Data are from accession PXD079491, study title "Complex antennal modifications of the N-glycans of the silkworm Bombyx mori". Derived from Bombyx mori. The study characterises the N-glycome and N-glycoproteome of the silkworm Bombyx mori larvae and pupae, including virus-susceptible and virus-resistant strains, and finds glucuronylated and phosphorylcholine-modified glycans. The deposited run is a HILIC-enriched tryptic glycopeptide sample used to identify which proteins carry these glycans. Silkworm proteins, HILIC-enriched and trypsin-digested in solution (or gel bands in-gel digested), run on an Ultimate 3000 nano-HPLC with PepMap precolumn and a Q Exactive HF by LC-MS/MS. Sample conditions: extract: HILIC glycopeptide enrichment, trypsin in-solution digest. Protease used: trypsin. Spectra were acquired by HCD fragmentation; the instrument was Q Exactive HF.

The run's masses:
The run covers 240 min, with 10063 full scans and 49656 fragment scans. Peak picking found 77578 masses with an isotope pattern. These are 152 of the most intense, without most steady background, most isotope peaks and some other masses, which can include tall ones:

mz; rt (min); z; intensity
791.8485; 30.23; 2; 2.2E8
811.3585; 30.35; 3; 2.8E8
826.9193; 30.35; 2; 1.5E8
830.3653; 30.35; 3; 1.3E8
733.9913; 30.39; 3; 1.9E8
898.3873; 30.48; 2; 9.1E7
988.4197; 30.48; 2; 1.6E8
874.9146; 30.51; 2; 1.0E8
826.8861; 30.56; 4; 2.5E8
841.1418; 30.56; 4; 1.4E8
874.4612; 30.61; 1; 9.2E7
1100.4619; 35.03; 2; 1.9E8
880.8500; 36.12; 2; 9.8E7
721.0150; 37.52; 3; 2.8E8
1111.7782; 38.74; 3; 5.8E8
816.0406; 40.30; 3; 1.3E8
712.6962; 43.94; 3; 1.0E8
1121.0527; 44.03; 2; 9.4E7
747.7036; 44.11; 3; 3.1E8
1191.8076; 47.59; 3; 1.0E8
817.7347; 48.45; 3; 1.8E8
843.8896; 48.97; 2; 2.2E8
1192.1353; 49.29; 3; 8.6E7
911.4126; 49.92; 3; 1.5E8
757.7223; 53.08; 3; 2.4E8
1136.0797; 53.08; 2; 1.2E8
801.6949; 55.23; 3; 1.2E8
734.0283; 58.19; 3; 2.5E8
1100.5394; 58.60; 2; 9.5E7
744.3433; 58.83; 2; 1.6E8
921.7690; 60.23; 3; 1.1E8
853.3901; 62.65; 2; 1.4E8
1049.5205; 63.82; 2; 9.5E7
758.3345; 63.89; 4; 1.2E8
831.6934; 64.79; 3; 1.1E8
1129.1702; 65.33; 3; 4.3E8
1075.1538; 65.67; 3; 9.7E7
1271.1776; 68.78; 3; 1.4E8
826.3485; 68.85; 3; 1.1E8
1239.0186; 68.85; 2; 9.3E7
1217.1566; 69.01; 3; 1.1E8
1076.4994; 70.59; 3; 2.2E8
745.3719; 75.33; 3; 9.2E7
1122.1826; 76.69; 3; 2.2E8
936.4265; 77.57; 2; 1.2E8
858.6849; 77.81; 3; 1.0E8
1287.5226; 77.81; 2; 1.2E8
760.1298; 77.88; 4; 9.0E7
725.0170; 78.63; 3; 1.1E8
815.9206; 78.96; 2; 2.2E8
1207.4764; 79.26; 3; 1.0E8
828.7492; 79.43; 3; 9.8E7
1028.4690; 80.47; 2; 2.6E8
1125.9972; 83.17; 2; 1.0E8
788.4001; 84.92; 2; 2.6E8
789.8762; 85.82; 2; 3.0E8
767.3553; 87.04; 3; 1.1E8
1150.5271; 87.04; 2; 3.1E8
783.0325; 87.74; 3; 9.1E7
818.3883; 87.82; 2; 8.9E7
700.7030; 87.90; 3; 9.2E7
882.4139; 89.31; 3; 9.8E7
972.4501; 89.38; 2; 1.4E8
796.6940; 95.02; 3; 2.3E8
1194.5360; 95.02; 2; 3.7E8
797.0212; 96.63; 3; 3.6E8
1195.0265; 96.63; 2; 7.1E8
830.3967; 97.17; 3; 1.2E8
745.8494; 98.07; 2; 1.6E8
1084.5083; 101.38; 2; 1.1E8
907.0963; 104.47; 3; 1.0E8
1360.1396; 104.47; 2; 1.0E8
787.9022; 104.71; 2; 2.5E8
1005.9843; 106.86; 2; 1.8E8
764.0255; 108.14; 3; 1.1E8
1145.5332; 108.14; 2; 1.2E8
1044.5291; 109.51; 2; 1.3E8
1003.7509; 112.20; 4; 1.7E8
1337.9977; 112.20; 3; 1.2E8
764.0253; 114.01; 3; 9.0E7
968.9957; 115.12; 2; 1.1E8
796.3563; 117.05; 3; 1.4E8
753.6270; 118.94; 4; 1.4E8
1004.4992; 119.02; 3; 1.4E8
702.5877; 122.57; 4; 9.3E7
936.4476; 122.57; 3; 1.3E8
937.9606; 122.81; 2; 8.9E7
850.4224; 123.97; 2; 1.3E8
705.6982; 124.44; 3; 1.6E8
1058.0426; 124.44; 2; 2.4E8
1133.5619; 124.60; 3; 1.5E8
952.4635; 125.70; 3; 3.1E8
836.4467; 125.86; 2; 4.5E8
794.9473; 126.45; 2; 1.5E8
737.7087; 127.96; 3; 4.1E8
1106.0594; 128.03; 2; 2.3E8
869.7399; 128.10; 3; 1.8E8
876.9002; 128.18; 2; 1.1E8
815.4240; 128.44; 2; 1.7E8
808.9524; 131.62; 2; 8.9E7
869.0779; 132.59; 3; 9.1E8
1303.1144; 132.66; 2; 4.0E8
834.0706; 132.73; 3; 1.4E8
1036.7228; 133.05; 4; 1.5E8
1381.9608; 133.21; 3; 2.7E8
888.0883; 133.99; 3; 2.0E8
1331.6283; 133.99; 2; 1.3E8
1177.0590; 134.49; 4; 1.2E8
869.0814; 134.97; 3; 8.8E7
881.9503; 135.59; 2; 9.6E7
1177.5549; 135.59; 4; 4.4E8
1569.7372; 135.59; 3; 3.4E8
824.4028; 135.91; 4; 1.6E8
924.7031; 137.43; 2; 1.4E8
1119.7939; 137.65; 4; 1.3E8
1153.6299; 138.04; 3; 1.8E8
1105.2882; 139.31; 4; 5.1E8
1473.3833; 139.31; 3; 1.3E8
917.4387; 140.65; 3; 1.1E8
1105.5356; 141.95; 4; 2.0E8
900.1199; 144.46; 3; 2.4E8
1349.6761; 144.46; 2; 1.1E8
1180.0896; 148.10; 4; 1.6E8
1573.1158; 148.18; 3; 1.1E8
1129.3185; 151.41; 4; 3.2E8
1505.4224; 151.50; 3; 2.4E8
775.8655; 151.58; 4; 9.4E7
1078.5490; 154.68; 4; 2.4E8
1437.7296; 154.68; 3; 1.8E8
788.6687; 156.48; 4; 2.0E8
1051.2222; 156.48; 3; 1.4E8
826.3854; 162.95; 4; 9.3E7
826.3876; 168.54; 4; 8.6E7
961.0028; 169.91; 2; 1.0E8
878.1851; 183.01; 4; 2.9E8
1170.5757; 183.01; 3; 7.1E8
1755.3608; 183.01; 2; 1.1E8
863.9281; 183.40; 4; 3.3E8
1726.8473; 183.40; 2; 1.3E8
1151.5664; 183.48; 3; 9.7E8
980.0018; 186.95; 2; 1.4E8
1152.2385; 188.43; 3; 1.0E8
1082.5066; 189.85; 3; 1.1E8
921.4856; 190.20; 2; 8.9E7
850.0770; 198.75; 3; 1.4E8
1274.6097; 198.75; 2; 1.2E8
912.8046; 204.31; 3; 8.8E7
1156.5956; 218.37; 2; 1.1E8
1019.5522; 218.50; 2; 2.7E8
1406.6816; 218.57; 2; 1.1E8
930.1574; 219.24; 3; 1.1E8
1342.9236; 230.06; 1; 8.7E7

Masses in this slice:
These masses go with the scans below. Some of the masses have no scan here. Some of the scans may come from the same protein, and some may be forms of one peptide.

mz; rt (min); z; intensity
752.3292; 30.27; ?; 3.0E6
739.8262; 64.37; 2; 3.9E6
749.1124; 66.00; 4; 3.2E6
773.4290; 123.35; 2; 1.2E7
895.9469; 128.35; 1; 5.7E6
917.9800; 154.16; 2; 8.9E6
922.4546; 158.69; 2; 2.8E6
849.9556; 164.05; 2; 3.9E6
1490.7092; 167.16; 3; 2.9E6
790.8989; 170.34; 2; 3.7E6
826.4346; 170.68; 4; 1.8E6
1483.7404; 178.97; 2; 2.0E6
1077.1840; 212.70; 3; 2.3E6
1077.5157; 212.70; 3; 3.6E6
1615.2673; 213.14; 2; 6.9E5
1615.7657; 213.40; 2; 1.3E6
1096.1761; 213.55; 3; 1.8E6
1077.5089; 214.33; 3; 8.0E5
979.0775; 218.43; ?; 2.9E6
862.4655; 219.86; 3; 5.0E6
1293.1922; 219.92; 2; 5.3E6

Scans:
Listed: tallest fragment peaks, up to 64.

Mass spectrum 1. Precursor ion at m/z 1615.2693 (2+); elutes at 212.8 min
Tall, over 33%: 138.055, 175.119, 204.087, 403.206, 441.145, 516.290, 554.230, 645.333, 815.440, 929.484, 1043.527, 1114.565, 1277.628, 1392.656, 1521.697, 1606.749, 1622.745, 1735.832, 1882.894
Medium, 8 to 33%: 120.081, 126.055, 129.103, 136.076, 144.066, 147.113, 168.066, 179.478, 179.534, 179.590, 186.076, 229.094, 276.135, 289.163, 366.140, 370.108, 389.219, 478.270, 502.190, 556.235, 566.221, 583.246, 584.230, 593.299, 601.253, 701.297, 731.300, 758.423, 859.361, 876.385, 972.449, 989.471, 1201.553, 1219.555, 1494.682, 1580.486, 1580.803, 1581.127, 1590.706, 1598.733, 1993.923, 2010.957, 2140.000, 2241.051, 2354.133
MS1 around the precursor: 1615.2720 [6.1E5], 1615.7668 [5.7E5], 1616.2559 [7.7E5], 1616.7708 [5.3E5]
Match: GENNSVFQLTEQFLTEDYANNGIELNNR, probability 0.99
Fragment matches: 120.081 = imm(F), 136.076 = imm(Y), 175.119 = y1, 229.094 = internal-NN, 276.135 = internal-FQ, 289.163 = y2, 389.219 = internal-FQL, 403.206 = y3, 502.190 = b5, 516.290 = y4, 583.246 = b6-H2O, 584.230 = b6-NH3, 645.333 = y5, 731.300 = b7-NH3, 758.423 = y6, 815.440 = y7, 859.361 = b8-NH3, 876.385 = b8, 929.484 = y8, 972.449 = b9-NH3, 989.471 = b9, 1043.527 = y9, 1114.565 = y10, 1201.553 = b11-H2O, 1219.555 = b11, 1277.628 = y11, 1392.656 = y12, 1494.682 = b13, 1521.697 = y13, 1606.749 = precursor-NH3++, 1622.745 = y14, 1735.832 = y15, 1882.894 = y16, 1993.923 = y17-NH3, 2010.957 = y17, 2140.000 = y18, 2241.051 = y19, 2354.133 = y20

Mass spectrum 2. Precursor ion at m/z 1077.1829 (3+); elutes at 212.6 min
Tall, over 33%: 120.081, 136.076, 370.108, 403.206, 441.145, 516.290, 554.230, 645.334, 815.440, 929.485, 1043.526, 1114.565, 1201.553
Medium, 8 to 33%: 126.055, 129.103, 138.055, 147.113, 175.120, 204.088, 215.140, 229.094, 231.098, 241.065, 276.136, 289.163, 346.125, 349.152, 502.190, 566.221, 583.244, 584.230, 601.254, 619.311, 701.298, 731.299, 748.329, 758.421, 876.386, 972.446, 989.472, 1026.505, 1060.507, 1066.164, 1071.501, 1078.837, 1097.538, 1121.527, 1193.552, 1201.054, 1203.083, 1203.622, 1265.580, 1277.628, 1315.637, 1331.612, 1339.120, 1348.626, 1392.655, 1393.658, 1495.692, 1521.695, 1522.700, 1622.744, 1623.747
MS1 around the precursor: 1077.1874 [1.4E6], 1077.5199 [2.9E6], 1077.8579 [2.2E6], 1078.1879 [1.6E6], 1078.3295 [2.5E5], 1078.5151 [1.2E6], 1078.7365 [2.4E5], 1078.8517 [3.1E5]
The same neutral mass as scan 1, at another charge and at about the same time. Recurring here: scan 1's y7, y8, y9, y10, y11, y12, y13 and y14.
Match: GENNSVFQLTEQFLTEDYANNGIELNNR, probability 0.99
Fragment matches: 120.081 = imm(F), 136.076 = imm(Y), 175.120 = y1, 215.140 = internal-LT, 229.094 = internal-NN, 231.098 = internal-TE, 276.136 = internal-FQ, 289.163 = y2, 346.125 = internal-TED, 349.152 = internal-YAN, 403.206 = y3, 502.190 = b5, 516.290 = y4, 583.244 = b6-H2O, 584.230 = b6-NH3, 601.254 = b6, 645.334 = y5, 731.299 = b7-NH3, 748.329 = b7, 758.421 = y6, 815.440 = y7, 876.386 = b8, 929.485 = y8, 972.446 = b9-NH3, 989.472 = b9, 1026.505 = y9-NH3, 1043.526 = y9, 1071.501 = precursor-NH3+++, 1097.538 = y10-NH3, 1114.565 = y10, 1201.553 = b11-H2O, 1277.628 = y11, 1392.655 = y12, 1393.658 = y12 isotope, 1521.695 = y13, 1522.700 = y13 isotope, 1622.744 = y14, 1623.747 = y14 isotope

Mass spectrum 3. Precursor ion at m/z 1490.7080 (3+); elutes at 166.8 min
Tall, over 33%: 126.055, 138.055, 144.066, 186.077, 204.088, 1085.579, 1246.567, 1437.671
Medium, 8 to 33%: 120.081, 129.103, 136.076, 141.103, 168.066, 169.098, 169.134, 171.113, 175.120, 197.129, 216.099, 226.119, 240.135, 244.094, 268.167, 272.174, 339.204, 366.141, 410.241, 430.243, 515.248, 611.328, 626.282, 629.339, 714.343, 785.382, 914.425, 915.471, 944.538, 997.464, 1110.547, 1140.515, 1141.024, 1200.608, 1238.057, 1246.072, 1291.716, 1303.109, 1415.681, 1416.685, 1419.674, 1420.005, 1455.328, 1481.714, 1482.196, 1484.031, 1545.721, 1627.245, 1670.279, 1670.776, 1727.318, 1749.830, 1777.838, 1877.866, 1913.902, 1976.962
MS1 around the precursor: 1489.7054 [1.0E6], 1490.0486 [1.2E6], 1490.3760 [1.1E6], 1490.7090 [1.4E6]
Match: unidentified

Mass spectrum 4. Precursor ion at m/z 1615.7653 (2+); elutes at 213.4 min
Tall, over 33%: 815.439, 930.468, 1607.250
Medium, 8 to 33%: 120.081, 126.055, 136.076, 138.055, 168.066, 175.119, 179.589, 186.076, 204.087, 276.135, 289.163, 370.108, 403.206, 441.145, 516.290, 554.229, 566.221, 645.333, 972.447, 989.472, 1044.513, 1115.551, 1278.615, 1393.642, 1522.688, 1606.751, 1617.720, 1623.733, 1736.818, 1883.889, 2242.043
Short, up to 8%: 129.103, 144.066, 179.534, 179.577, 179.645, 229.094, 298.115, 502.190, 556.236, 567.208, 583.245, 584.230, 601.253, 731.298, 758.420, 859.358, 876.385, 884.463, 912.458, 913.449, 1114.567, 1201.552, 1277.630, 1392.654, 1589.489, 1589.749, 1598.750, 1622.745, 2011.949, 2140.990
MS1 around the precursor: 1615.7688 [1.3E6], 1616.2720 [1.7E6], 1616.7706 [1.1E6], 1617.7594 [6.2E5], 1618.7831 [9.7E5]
Compared with scan 2, the neutral mass is about 0.99 Da heavier. Shared peaks include scan 2's b9, y1, y2, y3, y4, y5, y6 and y7. Moved by the same mass: scan 2's y8 to 930.468, y9 to 1044.513, y10 to 1115.551, y11 to 1278.615, y12 to 1393.642.
Match: GENNSVFQLTEQFLTEDYANN[Deamidated]GIELNNR, probability 0.99
Fragment matches: 120.081 = imm(F), 136.076 = imm(Y), 175.119 = y1, 229.094 = internal-NN, 276.135 = internal-FQ, 289.163 = y2, 403.206 = y3, 502.190 = b5, 516.290 = y4, 583.245 = b6-H2O, 584.230 = b6-NH3, 601.253 = b6, 645.333 = y5, 731.298 = b7-NH3, 758.420 = y6, 815.439 = y7, 859.358 = b8-NH3, 876.385 = b8, 912.458 = y8-H2O, 913.449 = y8-NH3, 930.468 = y8, 972.447 = b9-NH3, 989.472 = b9, 1044.513 = y9, 1115.551 = y10, 1201.552 = b11-H2O, 1278.615 = y11, 1393.642 = y12, 1522.688 = y13, 1606.751 = precursor-H2O++, 1607.250 = precursor-NH3++, 1623.733 = y14, 1736.818 = y15, 1883.889 = y16, 2011.949 = y17, 2140.990 = y18, 2242.043 = y19

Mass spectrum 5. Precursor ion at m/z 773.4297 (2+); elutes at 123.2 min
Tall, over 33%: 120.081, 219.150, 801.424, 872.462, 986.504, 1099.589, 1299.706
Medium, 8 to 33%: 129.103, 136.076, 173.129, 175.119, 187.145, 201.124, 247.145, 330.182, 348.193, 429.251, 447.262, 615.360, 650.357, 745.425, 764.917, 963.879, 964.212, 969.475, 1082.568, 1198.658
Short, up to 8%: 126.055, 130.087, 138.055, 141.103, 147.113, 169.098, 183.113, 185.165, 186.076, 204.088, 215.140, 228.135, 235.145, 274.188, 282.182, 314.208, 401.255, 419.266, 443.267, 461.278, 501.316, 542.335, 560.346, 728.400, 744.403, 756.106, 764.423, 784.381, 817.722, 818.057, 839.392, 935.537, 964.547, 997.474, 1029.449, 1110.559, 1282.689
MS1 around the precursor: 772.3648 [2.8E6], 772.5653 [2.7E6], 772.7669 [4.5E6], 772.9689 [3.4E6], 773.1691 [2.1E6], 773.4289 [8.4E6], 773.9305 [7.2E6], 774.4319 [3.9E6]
Match: FVTVLNAGENNIVR, probability 0.99
Fragment matches: 120.081 = imm(F), 173.129 = internal-VT-CO, 175.119 = y1, 183.113 = internal-VT-H2O, 201.124 = internal-VT, 219.150 = a2, 228.135 = internal-LN, 247.145 = b2, 274.188 = y2, 314.208 = internal-TVL, 330.182 = b3-H2O, 348.193 = b3, 419.266 = a4, 429.251 = b4-H2O, 447.262 = b4, 501.316 = y4, 542.335 = b5-H2O, 560.346 = b5, 615.360 = y5, 650.357 = y12++, 728.400 = b7-NH3, 744.403 = y6, 745.425 = b7, 764.423 = precursor-H2O++, 764.917 = precursor-NH3++, 801.424 = y7, 872.462 = y8, 969.475 = y9-NH3, 986.504 = y9, 1082.568 = y10-NH3, 1099.589 = y10, 1198.658 = y11, 1282.689 = y12-NH3, 1299.706 = y12

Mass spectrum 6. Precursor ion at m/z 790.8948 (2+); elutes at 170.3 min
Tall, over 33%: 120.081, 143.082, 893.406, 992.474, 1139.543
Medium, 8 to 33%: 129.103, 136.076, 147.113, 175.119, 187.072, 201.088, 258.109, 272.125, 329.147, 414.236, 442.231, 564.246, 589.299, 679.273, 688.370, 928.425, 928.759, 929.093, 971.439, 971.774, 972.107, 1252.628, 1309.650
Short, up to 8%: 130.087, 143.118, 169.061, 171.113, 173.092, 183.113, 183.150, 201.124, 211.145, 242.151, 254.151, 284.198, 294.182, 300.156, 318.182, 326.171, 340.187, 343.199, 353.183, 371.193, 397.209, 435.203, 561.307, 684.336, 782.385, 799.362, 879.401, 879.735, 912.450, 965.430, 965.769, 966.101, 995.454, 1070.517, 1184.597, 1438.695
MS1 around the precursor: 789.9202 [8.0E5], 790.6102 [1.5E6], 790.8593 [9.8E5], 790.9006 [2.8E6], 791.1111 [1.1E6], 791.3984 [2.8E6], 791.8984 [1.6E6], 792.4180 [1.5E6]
Match: AAEGLFVTIDEMER, probability 0.99
Fragment matches: 120.081 = imm(F), 143.082 = b2, 143.118 = internal-GL-CO, 169.061 = internal-EG-H2O, 171.113 = internal-GL, 173.092 = internal-AE-CO, 175.119 = y1, 183.113 = internal-VT-H2O, 187.072 = internal-EG, 201.088 = internal-AE, 201.124 = internal-VT, 258.109 = internal-AEG, 272.125 = b3, 300.156 = internal-EGL, 318.182 = internal-GLF, 329.147 = b4, 371.193 = internal-AEGL, 414.236 = a5, 435.203 = y3, 442.231 = b5, 561.307 = a6, 564.246 = y4, 589.299 = b6, 679.273 = y5, 688.370 = b7, 893.406 = y7, 992.474 = y8, 1139.543 = y9, 1252.628 = y10, 1309.650 = y11, 1438.695 = y12

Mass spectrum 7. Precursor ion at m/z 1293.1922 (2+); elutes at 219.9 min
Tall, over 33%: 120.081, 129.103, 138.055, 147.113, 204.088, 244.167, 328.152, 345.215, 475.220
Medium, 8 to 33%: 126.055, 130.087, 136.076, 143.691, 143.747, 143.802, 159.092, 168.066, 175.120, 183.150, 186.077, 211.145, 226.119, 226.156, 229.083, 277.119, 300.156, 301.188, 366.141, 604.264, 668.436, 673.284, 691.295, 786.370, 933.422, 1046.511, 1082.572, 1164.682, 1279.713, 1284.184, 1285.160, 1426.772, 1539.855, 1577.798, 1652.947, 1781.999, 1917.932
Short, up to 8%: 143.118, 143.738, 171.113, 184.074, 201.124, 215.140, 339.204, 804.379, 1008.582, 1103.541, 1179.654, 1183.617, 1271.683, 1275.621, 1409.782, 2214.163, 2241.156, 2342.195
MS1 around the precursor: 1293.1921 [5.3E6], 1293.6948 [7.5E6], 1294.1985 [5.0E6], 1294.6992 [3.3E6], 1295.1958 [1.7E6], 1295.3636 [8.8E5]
Match: [Acetyl]-ADVFESLELLFDRPNEPLITPK, probability 0.99
Fragment matches: 120.081 = imm(F), 129.103 = y1-H2O, 130.087 = y1-NH3, 147.113 = y1, 183.150 = internal-PL-CO, 201.124 = internal-SL, 211.145 = internal-PL, 215.140 = internal-IT, 226.156 = y2-H2O, 229.083 = b2, 244.167 = y2, 277.119 = internal-FE, 300.156 = a3, 328.152 = b3, 345.215 = y3, 475.220 = b4, 604.264 = b5, 668.436 = y6, 673.284 = b6-H2O, 691.295 = b6, 786.370 = b7-H2O, 804.379 = b7, 933.422 = b8, 1008.582 = y9, 1046.511 = b9, 1164.682 = y10, 1279.713 = y11, 1284.184 = precursor-H2O++, 1426.772 = y12, 1539.855 = y13, 1577.798 = b13, 1652.947 = y14, 1781.999 = y15, 1917.932 = b16, 2241.156 = b19, 2342.195 = b20

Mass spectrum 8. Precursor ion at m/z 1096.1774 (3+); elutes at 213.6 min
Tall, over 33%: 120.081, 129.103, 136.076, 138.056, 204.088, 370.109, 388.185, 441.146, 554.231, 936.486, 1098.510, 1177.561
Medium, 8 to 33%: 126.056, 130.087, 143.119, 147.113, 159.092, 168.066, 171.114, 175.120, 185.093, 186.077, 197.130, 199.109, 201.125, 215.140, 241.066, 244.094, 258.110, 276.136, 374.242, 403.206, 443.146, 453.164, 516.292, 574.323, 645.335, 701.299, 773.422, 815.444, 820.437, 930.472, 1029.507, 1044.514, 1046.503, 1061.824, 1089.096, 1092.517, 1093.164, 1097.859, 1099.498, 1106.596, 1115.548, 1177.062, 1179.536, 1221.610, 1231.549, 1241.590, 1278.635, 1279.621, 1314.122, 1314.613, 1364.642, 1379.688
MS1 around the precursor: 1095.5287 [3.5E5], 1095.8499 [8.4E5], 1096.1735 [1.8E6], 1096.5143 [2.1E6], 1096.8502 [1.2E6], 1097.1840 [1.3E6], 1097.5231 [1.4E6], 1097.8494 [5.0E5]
Match: no confident match

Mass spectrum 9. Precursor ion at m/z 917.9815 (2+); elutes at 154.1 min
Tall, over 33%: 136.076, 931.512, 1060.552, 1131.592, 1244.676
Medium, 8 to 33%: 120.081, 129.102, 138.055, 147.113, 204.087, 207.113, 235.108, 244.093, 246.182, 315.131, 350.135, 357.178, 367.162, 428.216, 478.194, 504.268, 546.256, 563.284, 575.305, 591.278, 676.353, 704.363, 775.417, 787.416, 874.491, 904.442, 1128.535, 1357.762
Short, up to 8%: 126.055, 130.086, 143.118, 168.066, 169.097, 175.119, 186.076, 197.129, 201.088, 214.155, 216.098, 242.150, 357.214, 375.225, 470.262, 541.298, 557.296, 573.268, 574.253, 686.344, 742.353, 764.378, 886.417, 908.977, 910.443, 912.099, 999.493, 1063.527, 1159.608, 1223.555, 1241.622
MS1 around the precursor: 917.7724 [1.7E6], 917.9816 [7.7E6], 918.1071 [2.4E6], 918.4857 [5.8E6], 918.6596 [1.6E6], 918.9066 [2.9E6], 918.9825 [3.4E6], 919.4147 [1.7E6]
Match: YADQLIAEGVVTAEEVK, probability 0.99
Fragment matches: 129.102 = y1-H2O, 130.086 = y1-NH3, 136.076 = imm(Y), 147.113 = y1, 201.088 = internal-AE, 207.113 = a2, 214.155 = internal-QL-CO, 216.098 = internal-DQ-CO, 235.108 = b2, 242.150 = internal-QL, 244.093 = internal-DQ, 246.182 = y2, 315.131 = internal-ADQ, 350.135 = b3, 357.178 = internal-DQL, 357.214 = y3-H2O, 375.225 = y3, 428.216 = internal-ADQL, 470.262 = internal-DQLI, 478.194 = b4, 504.268 = y4, 557.296 = y5-H2O, 563.284 = a5, 573.268 = b5-H2O, 574.253 = b5-NH3, 575.305 = y5, 591.278 = b5, 676.353 = y6, 704.363 = b6, 775.417 = y7, 874.491 = y8, 904.442 = b8, 908.977 = precursor-H2O++, 931.512 = y9, 1131.592 = y11, 1159.608 = b11, 1244.676 = y12, 1357.762 = y13

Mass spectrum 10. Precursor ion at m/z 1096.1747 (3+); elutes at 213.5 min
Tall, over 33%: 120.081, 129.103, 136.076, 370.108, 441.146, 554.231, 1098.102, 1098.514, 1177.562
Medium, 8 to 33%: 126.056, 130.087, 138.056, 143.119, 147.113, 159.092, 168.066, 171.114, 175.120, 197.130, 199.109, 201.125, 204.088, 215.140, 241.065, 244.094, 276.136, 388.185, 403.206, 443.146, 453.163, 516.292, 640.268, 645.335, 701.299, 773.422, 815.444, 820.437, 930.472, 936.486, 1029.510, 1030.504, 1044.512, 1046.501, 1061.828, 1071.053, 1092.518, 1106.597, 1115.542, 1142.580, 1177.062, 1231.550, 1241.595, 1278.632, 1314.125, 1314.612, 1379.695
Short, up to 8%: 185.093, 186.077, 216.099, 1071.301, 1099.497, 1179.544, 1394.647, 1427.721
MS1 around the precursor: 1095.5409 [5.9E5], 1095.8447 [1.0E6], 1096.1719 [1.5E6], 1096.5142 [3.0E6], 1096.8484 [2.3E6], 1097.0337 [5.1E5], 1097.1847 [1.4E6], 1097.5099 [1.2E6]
Match: [Carbamidomethyl]-GENNSVFQLTEQFLTEDYANNGIELNNR, probability 0.25 / GE[Carbamidomethyl]NNSVFQLTEQFLTEDYANNGIELNNR, probability 0.05
Fragment matches, taking the likeliest candidate: 120.081 = imm(F), 136.076 = imm(Y), 175.120 = y1, 216.099 = a2, 244.094 = b2, 403.206 = y3, 516.292 = y4, 640.268 = b6-H2O, 645.335 = y5, 815.444 = y7, 1046.501 = b9, 1177.562 = y20++, 1241.595 = y21++

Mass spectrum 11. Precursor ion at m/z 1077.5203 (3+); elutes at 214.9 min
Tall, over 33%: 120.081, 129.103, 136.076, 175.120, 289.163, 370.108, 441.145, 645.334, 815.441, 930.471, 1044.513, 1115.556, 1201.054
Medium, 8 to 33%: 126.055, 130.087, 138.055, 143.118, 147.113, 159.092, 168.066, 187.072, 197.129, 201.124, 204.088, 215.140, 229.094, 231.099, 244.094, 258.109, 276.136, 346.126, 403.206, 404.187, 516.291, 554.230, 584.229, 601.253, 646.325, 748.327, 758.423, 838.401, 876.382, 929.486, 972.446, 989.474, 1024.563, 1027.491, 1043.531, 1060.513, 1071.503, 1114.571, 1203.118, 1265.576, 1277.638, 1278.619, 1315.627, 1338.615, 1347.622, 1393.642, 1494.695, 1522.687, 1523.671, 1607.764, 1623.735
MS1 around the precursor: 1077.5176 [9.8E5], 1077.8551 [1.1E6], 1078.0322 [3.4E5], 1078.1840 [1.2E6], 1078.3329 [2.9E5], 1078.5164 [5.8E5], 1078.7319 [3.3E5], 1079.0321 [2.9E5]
Same neutral mass as scan 4, at another charge. Recurring here: that scan's y7, y8, y9, y10, y11, y12, y13 and y14.
Match: GENNSVFQLTEQFLTEDYANN[Deamidated]GIELNNR, probability 0.95
Fragment matches: 120.081 = imm(F), 136.076 = imm(Y), 175.120 = y1, 187.072 = b2, 197.129 = internal-LT-H2O, 215.140 = internal-LT, 229.094 = internal-NN, 231.099 = internal-TE, 244.094 = internal-EN, 258.109 = internal-EQ, 276.136 = internal-FQ, 289.163 = y2, 346.126 = internal-TED, 403.206 = y3, 516.291 = y4, 584.229 = b6-NH3, 645.334 = y5, 748.327 = b7, 758.423 = y6, 815.441 = y7, 876.382 = b8, 930.471 = y8, 972.446 = b9-NH3, 989.474 = b9, 1027.491 = y9-NH3, 1044.513 = y9, 1071.503 = precursor-H2O+++, 1115.556 = y10, 1278.619 = y11, 1315.627 = y22++, 1347.622 = b12, 1393.642 = y12, 1494.695 = b13, 1522.687 = y13, 1607.764 = b14, 1623.735 = y14

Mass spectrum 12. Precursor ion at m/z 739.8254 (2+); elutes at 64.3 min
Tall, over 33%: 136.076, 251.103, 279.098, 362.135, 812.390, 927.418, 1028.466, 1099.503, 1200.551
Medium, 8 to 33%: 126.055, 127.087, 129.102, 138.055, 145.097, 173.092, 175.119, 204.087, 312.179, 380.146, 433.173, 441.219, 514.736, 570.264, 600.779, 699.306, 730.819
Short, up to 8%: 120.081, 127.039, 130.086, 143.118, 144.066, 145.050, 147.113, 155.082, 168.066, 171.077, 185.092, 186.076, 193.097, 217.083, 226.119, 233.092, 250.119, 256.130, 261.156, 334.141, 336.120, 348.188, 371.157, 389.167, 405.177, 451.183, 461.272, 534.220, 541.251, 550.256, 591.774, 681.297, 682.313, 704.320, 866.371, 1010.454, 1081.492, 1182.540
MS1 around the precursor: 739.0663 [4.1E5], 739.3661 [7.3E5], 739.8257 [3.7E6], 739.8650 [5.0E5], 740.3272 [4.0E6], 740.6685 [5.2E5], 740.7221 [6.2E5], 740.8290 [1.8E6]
Match: DYTATDLEEEHR, probability 0.99
Fragment matches: 136.076 = imm(Y), 145.097 = internal-TA-CO, 155.082 = internal-TA-H2O, 173.092 = internal-TA, 175.119 = y1, 217.083 = internal-TD, 251.103 = a2, 279.098 = b2, 312.179 = y2, 362.135 = b3-H2O, 380.146 = b3, 389.167 = internal-TATD, 433.173 = b4-H2O, 441.219 = y3, 451.183 = b4, 514.736 = y8++, 534.220 = b5-H2O, 541.251 = y9-H2O++, 550.256 = y9++, 570.264 = y4, 591.774 = y10-H2O++, 600.779 = y10++, 681.297 = y5-H2O, 682.313 = y11++, 699.306 = y5, 730.819 = precursor-H2O++, 812.390 = y6, 927.418 = y7, 1010.454 = y8-H2O, 1028.466 = y8, 1081.492 = y9-H2O, 1099.503 = y9, 1182.540 = y10-H2O, 1200.551 = y10

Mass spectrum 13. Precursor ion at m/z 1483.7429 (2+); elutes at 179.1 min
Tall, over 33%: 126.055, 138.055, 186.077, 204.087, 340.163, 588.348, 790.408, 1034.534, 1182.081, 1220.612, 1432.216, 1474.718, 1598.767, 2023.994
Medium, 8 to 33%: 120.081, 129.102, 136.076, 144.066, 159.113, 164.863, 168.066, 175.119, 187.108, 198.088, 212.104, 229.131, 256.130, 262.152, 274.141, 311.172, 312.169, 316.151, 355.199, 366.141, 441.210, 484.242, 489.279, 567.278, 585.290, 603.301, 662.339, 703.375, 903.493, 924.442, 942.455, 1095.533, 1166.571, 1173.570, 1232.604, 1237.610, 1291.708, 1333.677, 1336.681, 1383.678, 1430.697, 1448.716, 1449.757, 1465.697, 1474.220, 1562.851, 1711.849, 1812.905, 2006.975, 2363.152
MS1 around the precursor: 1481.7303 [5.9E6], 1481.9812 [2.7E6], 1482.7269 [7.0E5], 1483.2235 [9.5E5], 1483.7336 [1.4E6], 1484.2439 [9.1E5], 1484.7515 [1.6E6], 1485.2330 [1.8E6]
Match: SVSVETPGGQPNTLNTYWMLSDVNLSR picked at isotope +1, probability 0.90
Fragment matches: 136.076 = imm(Y), 159.113 = a2, 175.119 = y1, 187.108 = b2, 212.104 = internal-PN, 256.130 = b3-H2O, 262.152 = y2, 274.141 = b3, 316.151 = internal-SVE, 340.163 = internal-QPN, 355.199 = b4-H2O, 441.210 = internal-QPNT, 484.242 = b5-H2O, 489.279 = y4, 585.290 = b6-H2O, 588.348 = y5, 603.301 = b6, 703.375 = y6, 790.408 = y7, 903.493 = y8, 924.442 = b10-H2O, 942.455 = b10, 1034.534 = y9, 1173.570 = y21-NH3++, 1182.081 = y21++, 1220.612 = y10, 1232.604 = y22++, 1383.678 = y11, 1430.697 = y26-H2O++, 1474.220 = precursor-H2O++, 1474.718 = precursor-NH3++, 1598.767 = y13, 1711.849 = y14, 1812.905 = y15, 2006.975 = y17-NH3, 2023.994 = y17, 2363.152 = y21

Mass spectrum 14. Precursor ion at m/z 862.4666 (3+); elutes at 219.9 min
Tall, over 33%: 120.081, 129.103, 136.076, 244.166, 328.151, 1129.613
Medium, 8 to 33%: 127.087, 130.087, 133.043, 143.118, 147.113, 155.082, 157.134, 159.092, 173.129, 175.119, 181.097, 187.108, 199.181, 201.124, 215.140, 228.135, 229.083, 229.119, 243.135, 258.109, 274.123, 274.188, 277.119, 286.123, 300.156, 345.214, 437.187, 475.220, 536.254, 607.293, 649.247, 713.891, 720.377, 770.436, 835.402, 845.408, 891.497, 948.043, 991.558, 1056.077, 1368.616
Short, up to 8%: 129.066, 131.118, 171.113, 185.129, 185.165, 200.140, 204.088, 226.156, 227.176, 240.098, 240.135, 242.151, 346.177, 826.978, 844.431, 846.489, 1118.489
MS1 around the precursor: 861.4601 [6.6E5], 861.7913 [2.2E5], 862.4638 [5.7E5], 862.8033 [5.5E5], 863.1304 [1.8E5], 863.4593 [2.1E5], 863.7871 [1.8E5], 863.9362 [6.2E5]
Same neutral mass as scan 7, at another charge and at about the same time. Shared peaks include scan 7's b2, b3, b4, y1, y2 and y3.
Match: [Acetyl]-ADVFESLELLFDRPNEPLITPK, probability 0.99
Fragment matches: 120.081 = imm(F), 129.103 = y1-H2O, 130.087 = y1-NH3, 147.113 = y1, 173.129 = internal-SL-CO, 199.181 = internal-LL-CO, 201.124 = internal-SL, 215.140 = internal-IT, 226.156 = y2-H2O, 227.176 = internal-LL, 229.083 = b2, 243.135 = internal-LE, 244.166 = y2, 277.119 = internal-FE, 300.156 = a3, 328.151 = b3, 345.214 = y3, 475.220 = b4, 713.891 = y12++, 770.436 = y13++, 826.978 = y14++, 891.497 = y15++, 948.043 = y16++, 991.558 = y17++, 1056.077 = y18++, 1129.613 = y19++

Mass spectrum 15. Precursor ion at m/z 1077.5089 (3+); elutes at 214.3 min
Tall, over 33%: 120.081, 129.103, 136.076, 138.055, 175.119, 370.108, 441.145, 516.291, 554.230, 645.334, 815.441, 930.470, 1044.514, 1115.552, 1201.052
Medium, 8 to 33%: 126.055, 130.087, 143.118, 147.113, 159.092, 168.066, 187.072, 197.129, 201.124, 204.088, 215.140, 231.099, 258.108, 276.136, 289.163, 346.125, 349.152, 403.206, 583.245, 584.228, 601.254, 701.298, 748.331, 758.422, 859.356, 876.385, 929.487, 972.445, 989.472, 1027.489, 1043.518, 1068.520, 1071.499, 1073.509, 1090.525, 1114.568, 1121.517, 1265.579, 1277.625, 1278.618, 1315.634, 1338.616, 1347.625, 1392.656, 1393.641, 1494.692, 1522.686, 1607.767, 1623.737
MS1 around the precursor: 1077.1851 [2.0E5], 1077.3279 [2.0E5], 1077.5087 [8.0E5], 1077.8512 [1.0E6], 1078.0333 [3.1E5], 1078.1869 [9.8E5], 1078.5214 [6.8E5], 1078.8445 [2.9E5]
The same neutral mass as scan 4, at another charge. Shared peaks include that scan's y7, y8, y9, y10, y11, y12, y13 and y14.
Match: GENNSVFQLTEQFLTEDYANN[Deamidated]GIELNNR, probability 0.95
Fragment matches: 120.081 = imm(F), 136.076 = imm(Y), 175.119 = y1, 187.072 = b2, 197.129 = internal-LT-H2O, 215.140 = internal-LT, 231.099 = internal-TE, 258.108 = internal-EQ, 276.136 = internal-FQ, 289.163 = y2, 346.125 = internal-TED, 349.152 = internal-YAN, 403.206 = y3, 516.291 = y4, 583.245 = b6-H2O, 584.228 = b6-NH3, 601.254 = b6, 645.334 = y5, 748.331 = b7, 758.422 = y6, 815.441 = y7, 859.356 = b8-NH3, 876.385 = b8, 930.470 = y8, 972.445 = b9-NH3, 989.472 = b9, 1027.489 = y9-NH3, 1044.514 = y9, 1071.499 = precursor-H2O+++, 1090.525 = b10, 1115.552 = y10, 1121.517 = y19++, 1278.618 = y11, 1315.634 = y22++, 1347.625 = b12, 1393.641 = y12, 1494.692 = b13, 1522.686 = y13, 1607.767 = b14, 1623.737 = y14

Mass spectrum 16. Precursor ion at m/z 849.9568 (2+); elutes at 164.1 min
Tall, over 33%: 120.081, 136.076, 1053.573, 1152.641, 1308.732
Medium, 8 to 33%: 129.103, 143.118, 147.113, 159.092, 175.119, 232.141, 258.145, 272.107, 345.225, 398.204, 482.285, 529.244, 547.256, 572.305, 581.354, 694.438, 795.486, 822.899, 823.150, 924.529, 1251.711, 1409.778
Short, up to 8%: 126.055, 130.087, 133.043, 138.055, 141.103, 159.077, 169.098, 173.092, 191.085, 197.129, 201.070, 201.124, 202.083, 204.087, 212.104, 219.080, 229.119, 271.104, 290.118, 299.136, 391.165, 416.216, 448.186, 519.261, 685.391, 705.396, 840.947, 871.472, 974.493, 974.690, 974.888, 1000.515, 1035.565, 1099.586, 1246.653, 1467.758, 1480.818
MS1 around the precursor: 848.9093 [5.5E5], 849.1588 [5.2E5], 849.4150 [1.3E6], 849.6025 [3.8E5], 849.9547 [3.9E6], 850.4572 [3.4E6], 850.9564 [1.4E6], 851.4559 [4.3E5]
Match: MSATGVVEETLVHIGR, probability 0.99
Fragment matches: 159.077 = internal-SA, 173.092 = internal-AT, 175.119 = y1, 191.085 = a2, 201.070 = b2-H2O, 201.124 = internal-VE-CO, 219.080 = b2, 229.119 = internal-VE, 232.141 = y2, 258.145 = internal-TGV, 272.107 = b3-H2O, 290.118 = b3, 345.225 = y3, 391.165 = b4, 448.186 = b5, 482.285 = y4, 519.261 = a6, 529.244 = b6-H2O, 547.256 = b6, 581.354 = y5, 694.438 = y6, 705.396 = y13++, 795.486 = y7, 840.947 = precursor-H2O++, 924.529 = y8, 1035.565 = y9-H2O, 1053.573 = y9, 1152.641 = y10, 1251.711 = y11, 1308.732 = y12, 1409.778 = y13, 1467.758 = b14, 1480.818 = y14

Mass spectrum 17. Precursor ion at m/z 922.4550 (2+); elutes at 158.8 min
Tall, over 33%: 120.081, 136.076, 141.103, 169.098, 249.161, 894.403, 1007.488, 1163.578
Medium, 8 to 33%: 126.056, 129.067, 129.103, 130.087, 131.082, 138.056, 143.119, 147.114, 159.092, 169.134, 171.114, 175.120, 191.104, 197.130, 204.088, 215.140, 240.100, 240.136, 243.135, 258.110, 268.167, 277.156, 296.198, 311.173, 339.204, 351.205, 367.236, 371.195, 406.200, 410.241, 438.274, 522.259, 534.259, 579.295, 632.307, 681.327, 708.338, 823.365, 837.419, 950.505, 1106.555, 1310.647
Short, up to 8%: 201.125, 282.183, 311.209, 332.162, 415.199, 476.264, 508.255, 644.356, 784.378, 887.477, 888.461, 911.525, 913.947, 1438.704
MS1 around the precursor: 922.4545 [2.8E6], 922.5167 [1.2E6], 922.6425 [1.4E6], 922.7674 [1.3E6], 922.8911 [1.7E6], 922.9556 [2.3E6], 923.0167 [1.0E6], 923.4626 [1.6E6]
Match: YLEQFGVIADEATTMR, probability 0.99
Fragment matches: 120.081 = imm(F), 136.076 = imm(Y), 175.120 = y1, 215.140 = internal-LE-CO, 240.100 = internal-EQ-H2O, 243.135 = internal-LE, 249.161 = a2, 258.110 = internal-EQ, 277.156 = b2, 371.195 = internal-LEQ, 406.200 = b3, 508.255 = y4, 534.259 = b4, 579.295 = y5, 681.327 = b5, 708.338 = y6, 784.378 = y14++, 823.365 = y7, 837.419 = b7, 894.403 = y8, 913.947 = precursor-NH3++, 950.505 = b8, 1007.488 = y9, 1106.555 = y10, 1163.578 = y11, 1310.647 = y12, 1438.704 = y13

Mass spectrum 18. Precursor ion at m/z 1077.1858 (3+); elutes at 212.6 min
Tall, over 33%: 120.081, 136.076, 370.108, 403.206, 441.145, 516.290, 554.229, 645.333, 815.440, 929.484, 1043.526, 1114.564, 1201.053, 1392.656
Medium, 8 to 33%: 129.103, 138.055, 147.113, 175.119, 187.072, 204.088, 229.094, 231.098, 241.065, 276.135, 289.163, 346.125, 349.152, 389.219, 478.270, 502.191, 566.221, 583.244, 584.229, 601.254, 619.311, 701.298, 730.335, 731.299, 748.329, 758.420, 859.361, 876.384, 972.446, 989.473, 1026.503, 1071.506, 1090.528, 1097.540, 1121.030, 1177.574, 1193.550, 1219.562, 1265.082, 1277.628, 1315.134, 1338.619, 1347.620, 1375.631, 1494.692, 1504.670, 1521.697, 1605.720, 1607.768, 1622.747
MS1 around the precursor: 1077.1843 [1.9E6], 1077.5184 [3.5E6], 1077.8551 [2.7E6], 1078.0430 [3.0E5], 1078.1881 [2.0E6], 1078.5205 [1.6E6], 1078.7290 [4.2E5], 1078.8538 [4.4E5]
Same precursor as scan 2 and at about the same time. Shared peaks include that scan's y7, y8, y9, y10, y11, y12, y13 and y14.
Match: GENNSVFQLTEQFLTEDYANNGIELNNR, probability 0.99
Fragment matches: 120.081 = imm(F), 136.076 = imm(Y), 175.119 = y1, 187.072 = b2, 229.094 = internal-NN, 231.098 = internal-TE, 276.135 = internal-FQ, 289.163 = y2, 346.125 = internal-TED, 349.152 = internal-YAN, 389.219 = internal-FQL, 403.206 = y3, 502.191 = b5, 516.290 = y4, 583.244 = b6-H2O, 584.229 = b6-NH3, 601.254 = b6, 645.333 = y5, 731.299 = b7-NH3, 748.329 = b7, 758.420 = y6, 815.440 = y7, 859.361 = b8-NH3, 876.384 = b8, 929.484 = y8, 972.446 = b9-NH3, 989.473 = b9, 1026.503 = y9-NH3, 1043.526 = y9, 1071.506 = precursor-NH3+++, 1090.528 = b10, 1097.540 = y10-NH3, 1114.564 = y10, 1121.030 = y19++, 1177.574 = y20++, 1219.562 = b11, 1277.628 = y11, 1315.134 = y22++, 1347.620 = b12, 1375.631 = y12-NH3, 1392.656 = y12, 1494.692 = b13, 1504.670 = y13-NH3, 1521.697 = y13, 1605.720 = y14-NH3, 1607.768 = b14, 1622.747 = y14

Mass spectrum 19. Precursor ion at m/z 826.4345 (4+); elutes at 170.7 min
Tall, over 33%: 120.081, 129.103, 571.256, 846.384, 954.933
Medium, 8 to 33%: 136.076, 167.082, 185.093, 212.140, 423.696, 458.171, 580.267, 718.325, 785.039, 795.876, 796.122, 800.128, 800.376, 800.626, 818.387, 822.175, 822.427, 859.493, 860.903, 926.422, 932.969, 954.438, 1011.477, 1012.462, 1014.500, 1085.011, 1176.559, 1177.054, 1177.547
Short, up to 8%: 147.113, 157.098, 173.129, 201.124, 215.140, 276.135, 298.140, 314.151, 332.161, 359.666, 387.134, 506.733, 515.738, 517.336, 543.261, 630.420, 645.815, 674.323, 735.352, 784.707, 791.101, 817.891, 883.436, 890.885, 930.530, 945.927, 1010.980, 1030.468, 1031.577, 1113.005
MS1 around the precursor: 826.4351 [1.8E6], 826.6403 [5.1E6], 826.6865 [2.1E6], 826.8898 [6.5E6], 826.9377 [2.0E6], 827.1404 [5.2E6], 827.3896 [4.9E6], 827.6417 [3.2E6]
Match: EDIGINLHHYHWHLVYPFTANDLSIVAK, probability 0.90
Fragment matches: 120.081 = imm(F), 129.103 = y1-H2O, 136.076 = imm(Y), 147.113 = y1, 201.124 = y2-NH3, 517.336 = y5, 630.420 = y6, 817.891 = b13-H2O++, 818.387 = b13-H2O++ isotope, 822.175 = precursor-NH3++++, 822.427 = precursor-NH3++++ isotope, 859.493 = y8, 883.436 = b14++, 930.530 = y9, 932.969 = b15++, 1014.500 = b16++, 1031.577 = y10

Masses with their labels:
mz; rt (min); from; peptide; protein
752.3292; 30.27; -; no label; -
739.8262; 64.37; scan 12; DYTATDLEEEHR; Phenoloxidase subunit 2 (Q27452)
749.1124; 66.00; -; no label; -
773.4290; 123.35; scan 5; FVTVLNAGENNIVR; Phenoloxidase subunit 2 (Q27452)
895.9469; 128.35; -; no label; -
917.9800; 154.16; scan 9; YADQLIAEGVVTAEEVK; 2-oxoglutarate dehydrogenase complex component E1 (A0A8R2R8L1)
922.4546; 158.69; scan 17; YLEQFGVIADEATTMR; Phenoloxidase subunit 2 (Q27452)
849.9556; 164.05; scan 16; MSATGVVEETLVHIGR; 2-oxoglutarate dehydrogenase complex component E1 (A0A8R2R8L1)
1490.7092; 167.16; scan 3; no label; -
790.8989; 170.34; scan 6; AAEGLFVTIDEMER; Phenoloxidase subunit 2 (Q27452)
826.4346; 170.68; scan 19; EDIGINLHHYHWHLVYPFTANDLSIVAK; Phenoloxidase subunit 2 (Q27452)
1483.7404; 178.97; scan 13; SVSVETPGGQPNTLNTYWMLSDVNLSR picked at isotope +1; -
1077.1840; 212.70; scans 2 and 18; GENNSVFQLTEQFLTEDYANNGIELNNR; Phenoloxidase subunit 2 (Q27452)
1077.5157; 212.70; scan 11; GENNSVFQLTEQFLTEDYANN[Deamidated]GIELNNR; Phenoloxidase subunit 2 (Q27452)
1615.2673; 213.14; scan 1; GENNSVFQLTEQFLTEDYANNGIELNNR; Phenoloxidase subunit 2 (Q27452)
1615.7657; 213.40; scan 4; GENNSVFQLTEQFLTEDYANN[Deamidated]GIELNNR; Phenoloxidase subunit 2 (Q27452)
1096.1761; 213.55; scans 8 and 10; [Carbamidomethyl]-GENNSVFQLTEQFLTEDYANNGIELNNR (only a guess); Phenoloxidase subunit 2 (Q27452), if the peptide is right
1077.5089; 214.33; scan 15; GENNSVFQLTEQFLTEDYANN[Deamidated]GIELNNR; Phenoloxidase subunit 2 (Q27452)
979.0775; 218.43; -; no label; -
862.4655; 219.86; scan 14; [Acetyl]-ADVFESLELLFDRPNEPLITPK; Phenoloxidase subunit 2 (Q27452)
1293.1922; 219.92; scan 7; [Acetyl]-ADVFESLELLFDRPNEPLITPK; Phenoloxidase subunit 2 (Q27452)

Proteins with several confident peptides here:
- Scans 1, 2, 4, 5, 6, 7, 11, 12, 14, 15, 17, 18 and 19: 7 peptides of Phenoloxidase subunit 2 (Q27452). These scans cover residues 2-51, 188-199, 205-232, 304-317, 383-398 and 534-547 of its 693 residues. Scan 10 may belong here too.
- Scans 9 and 16: 2 peptides of 2-oxoglutarate dehydrogenase complex component E1 (A0A8R2R8L1). These scans cover residues 552-568 and 613-628 of its 1062 residues.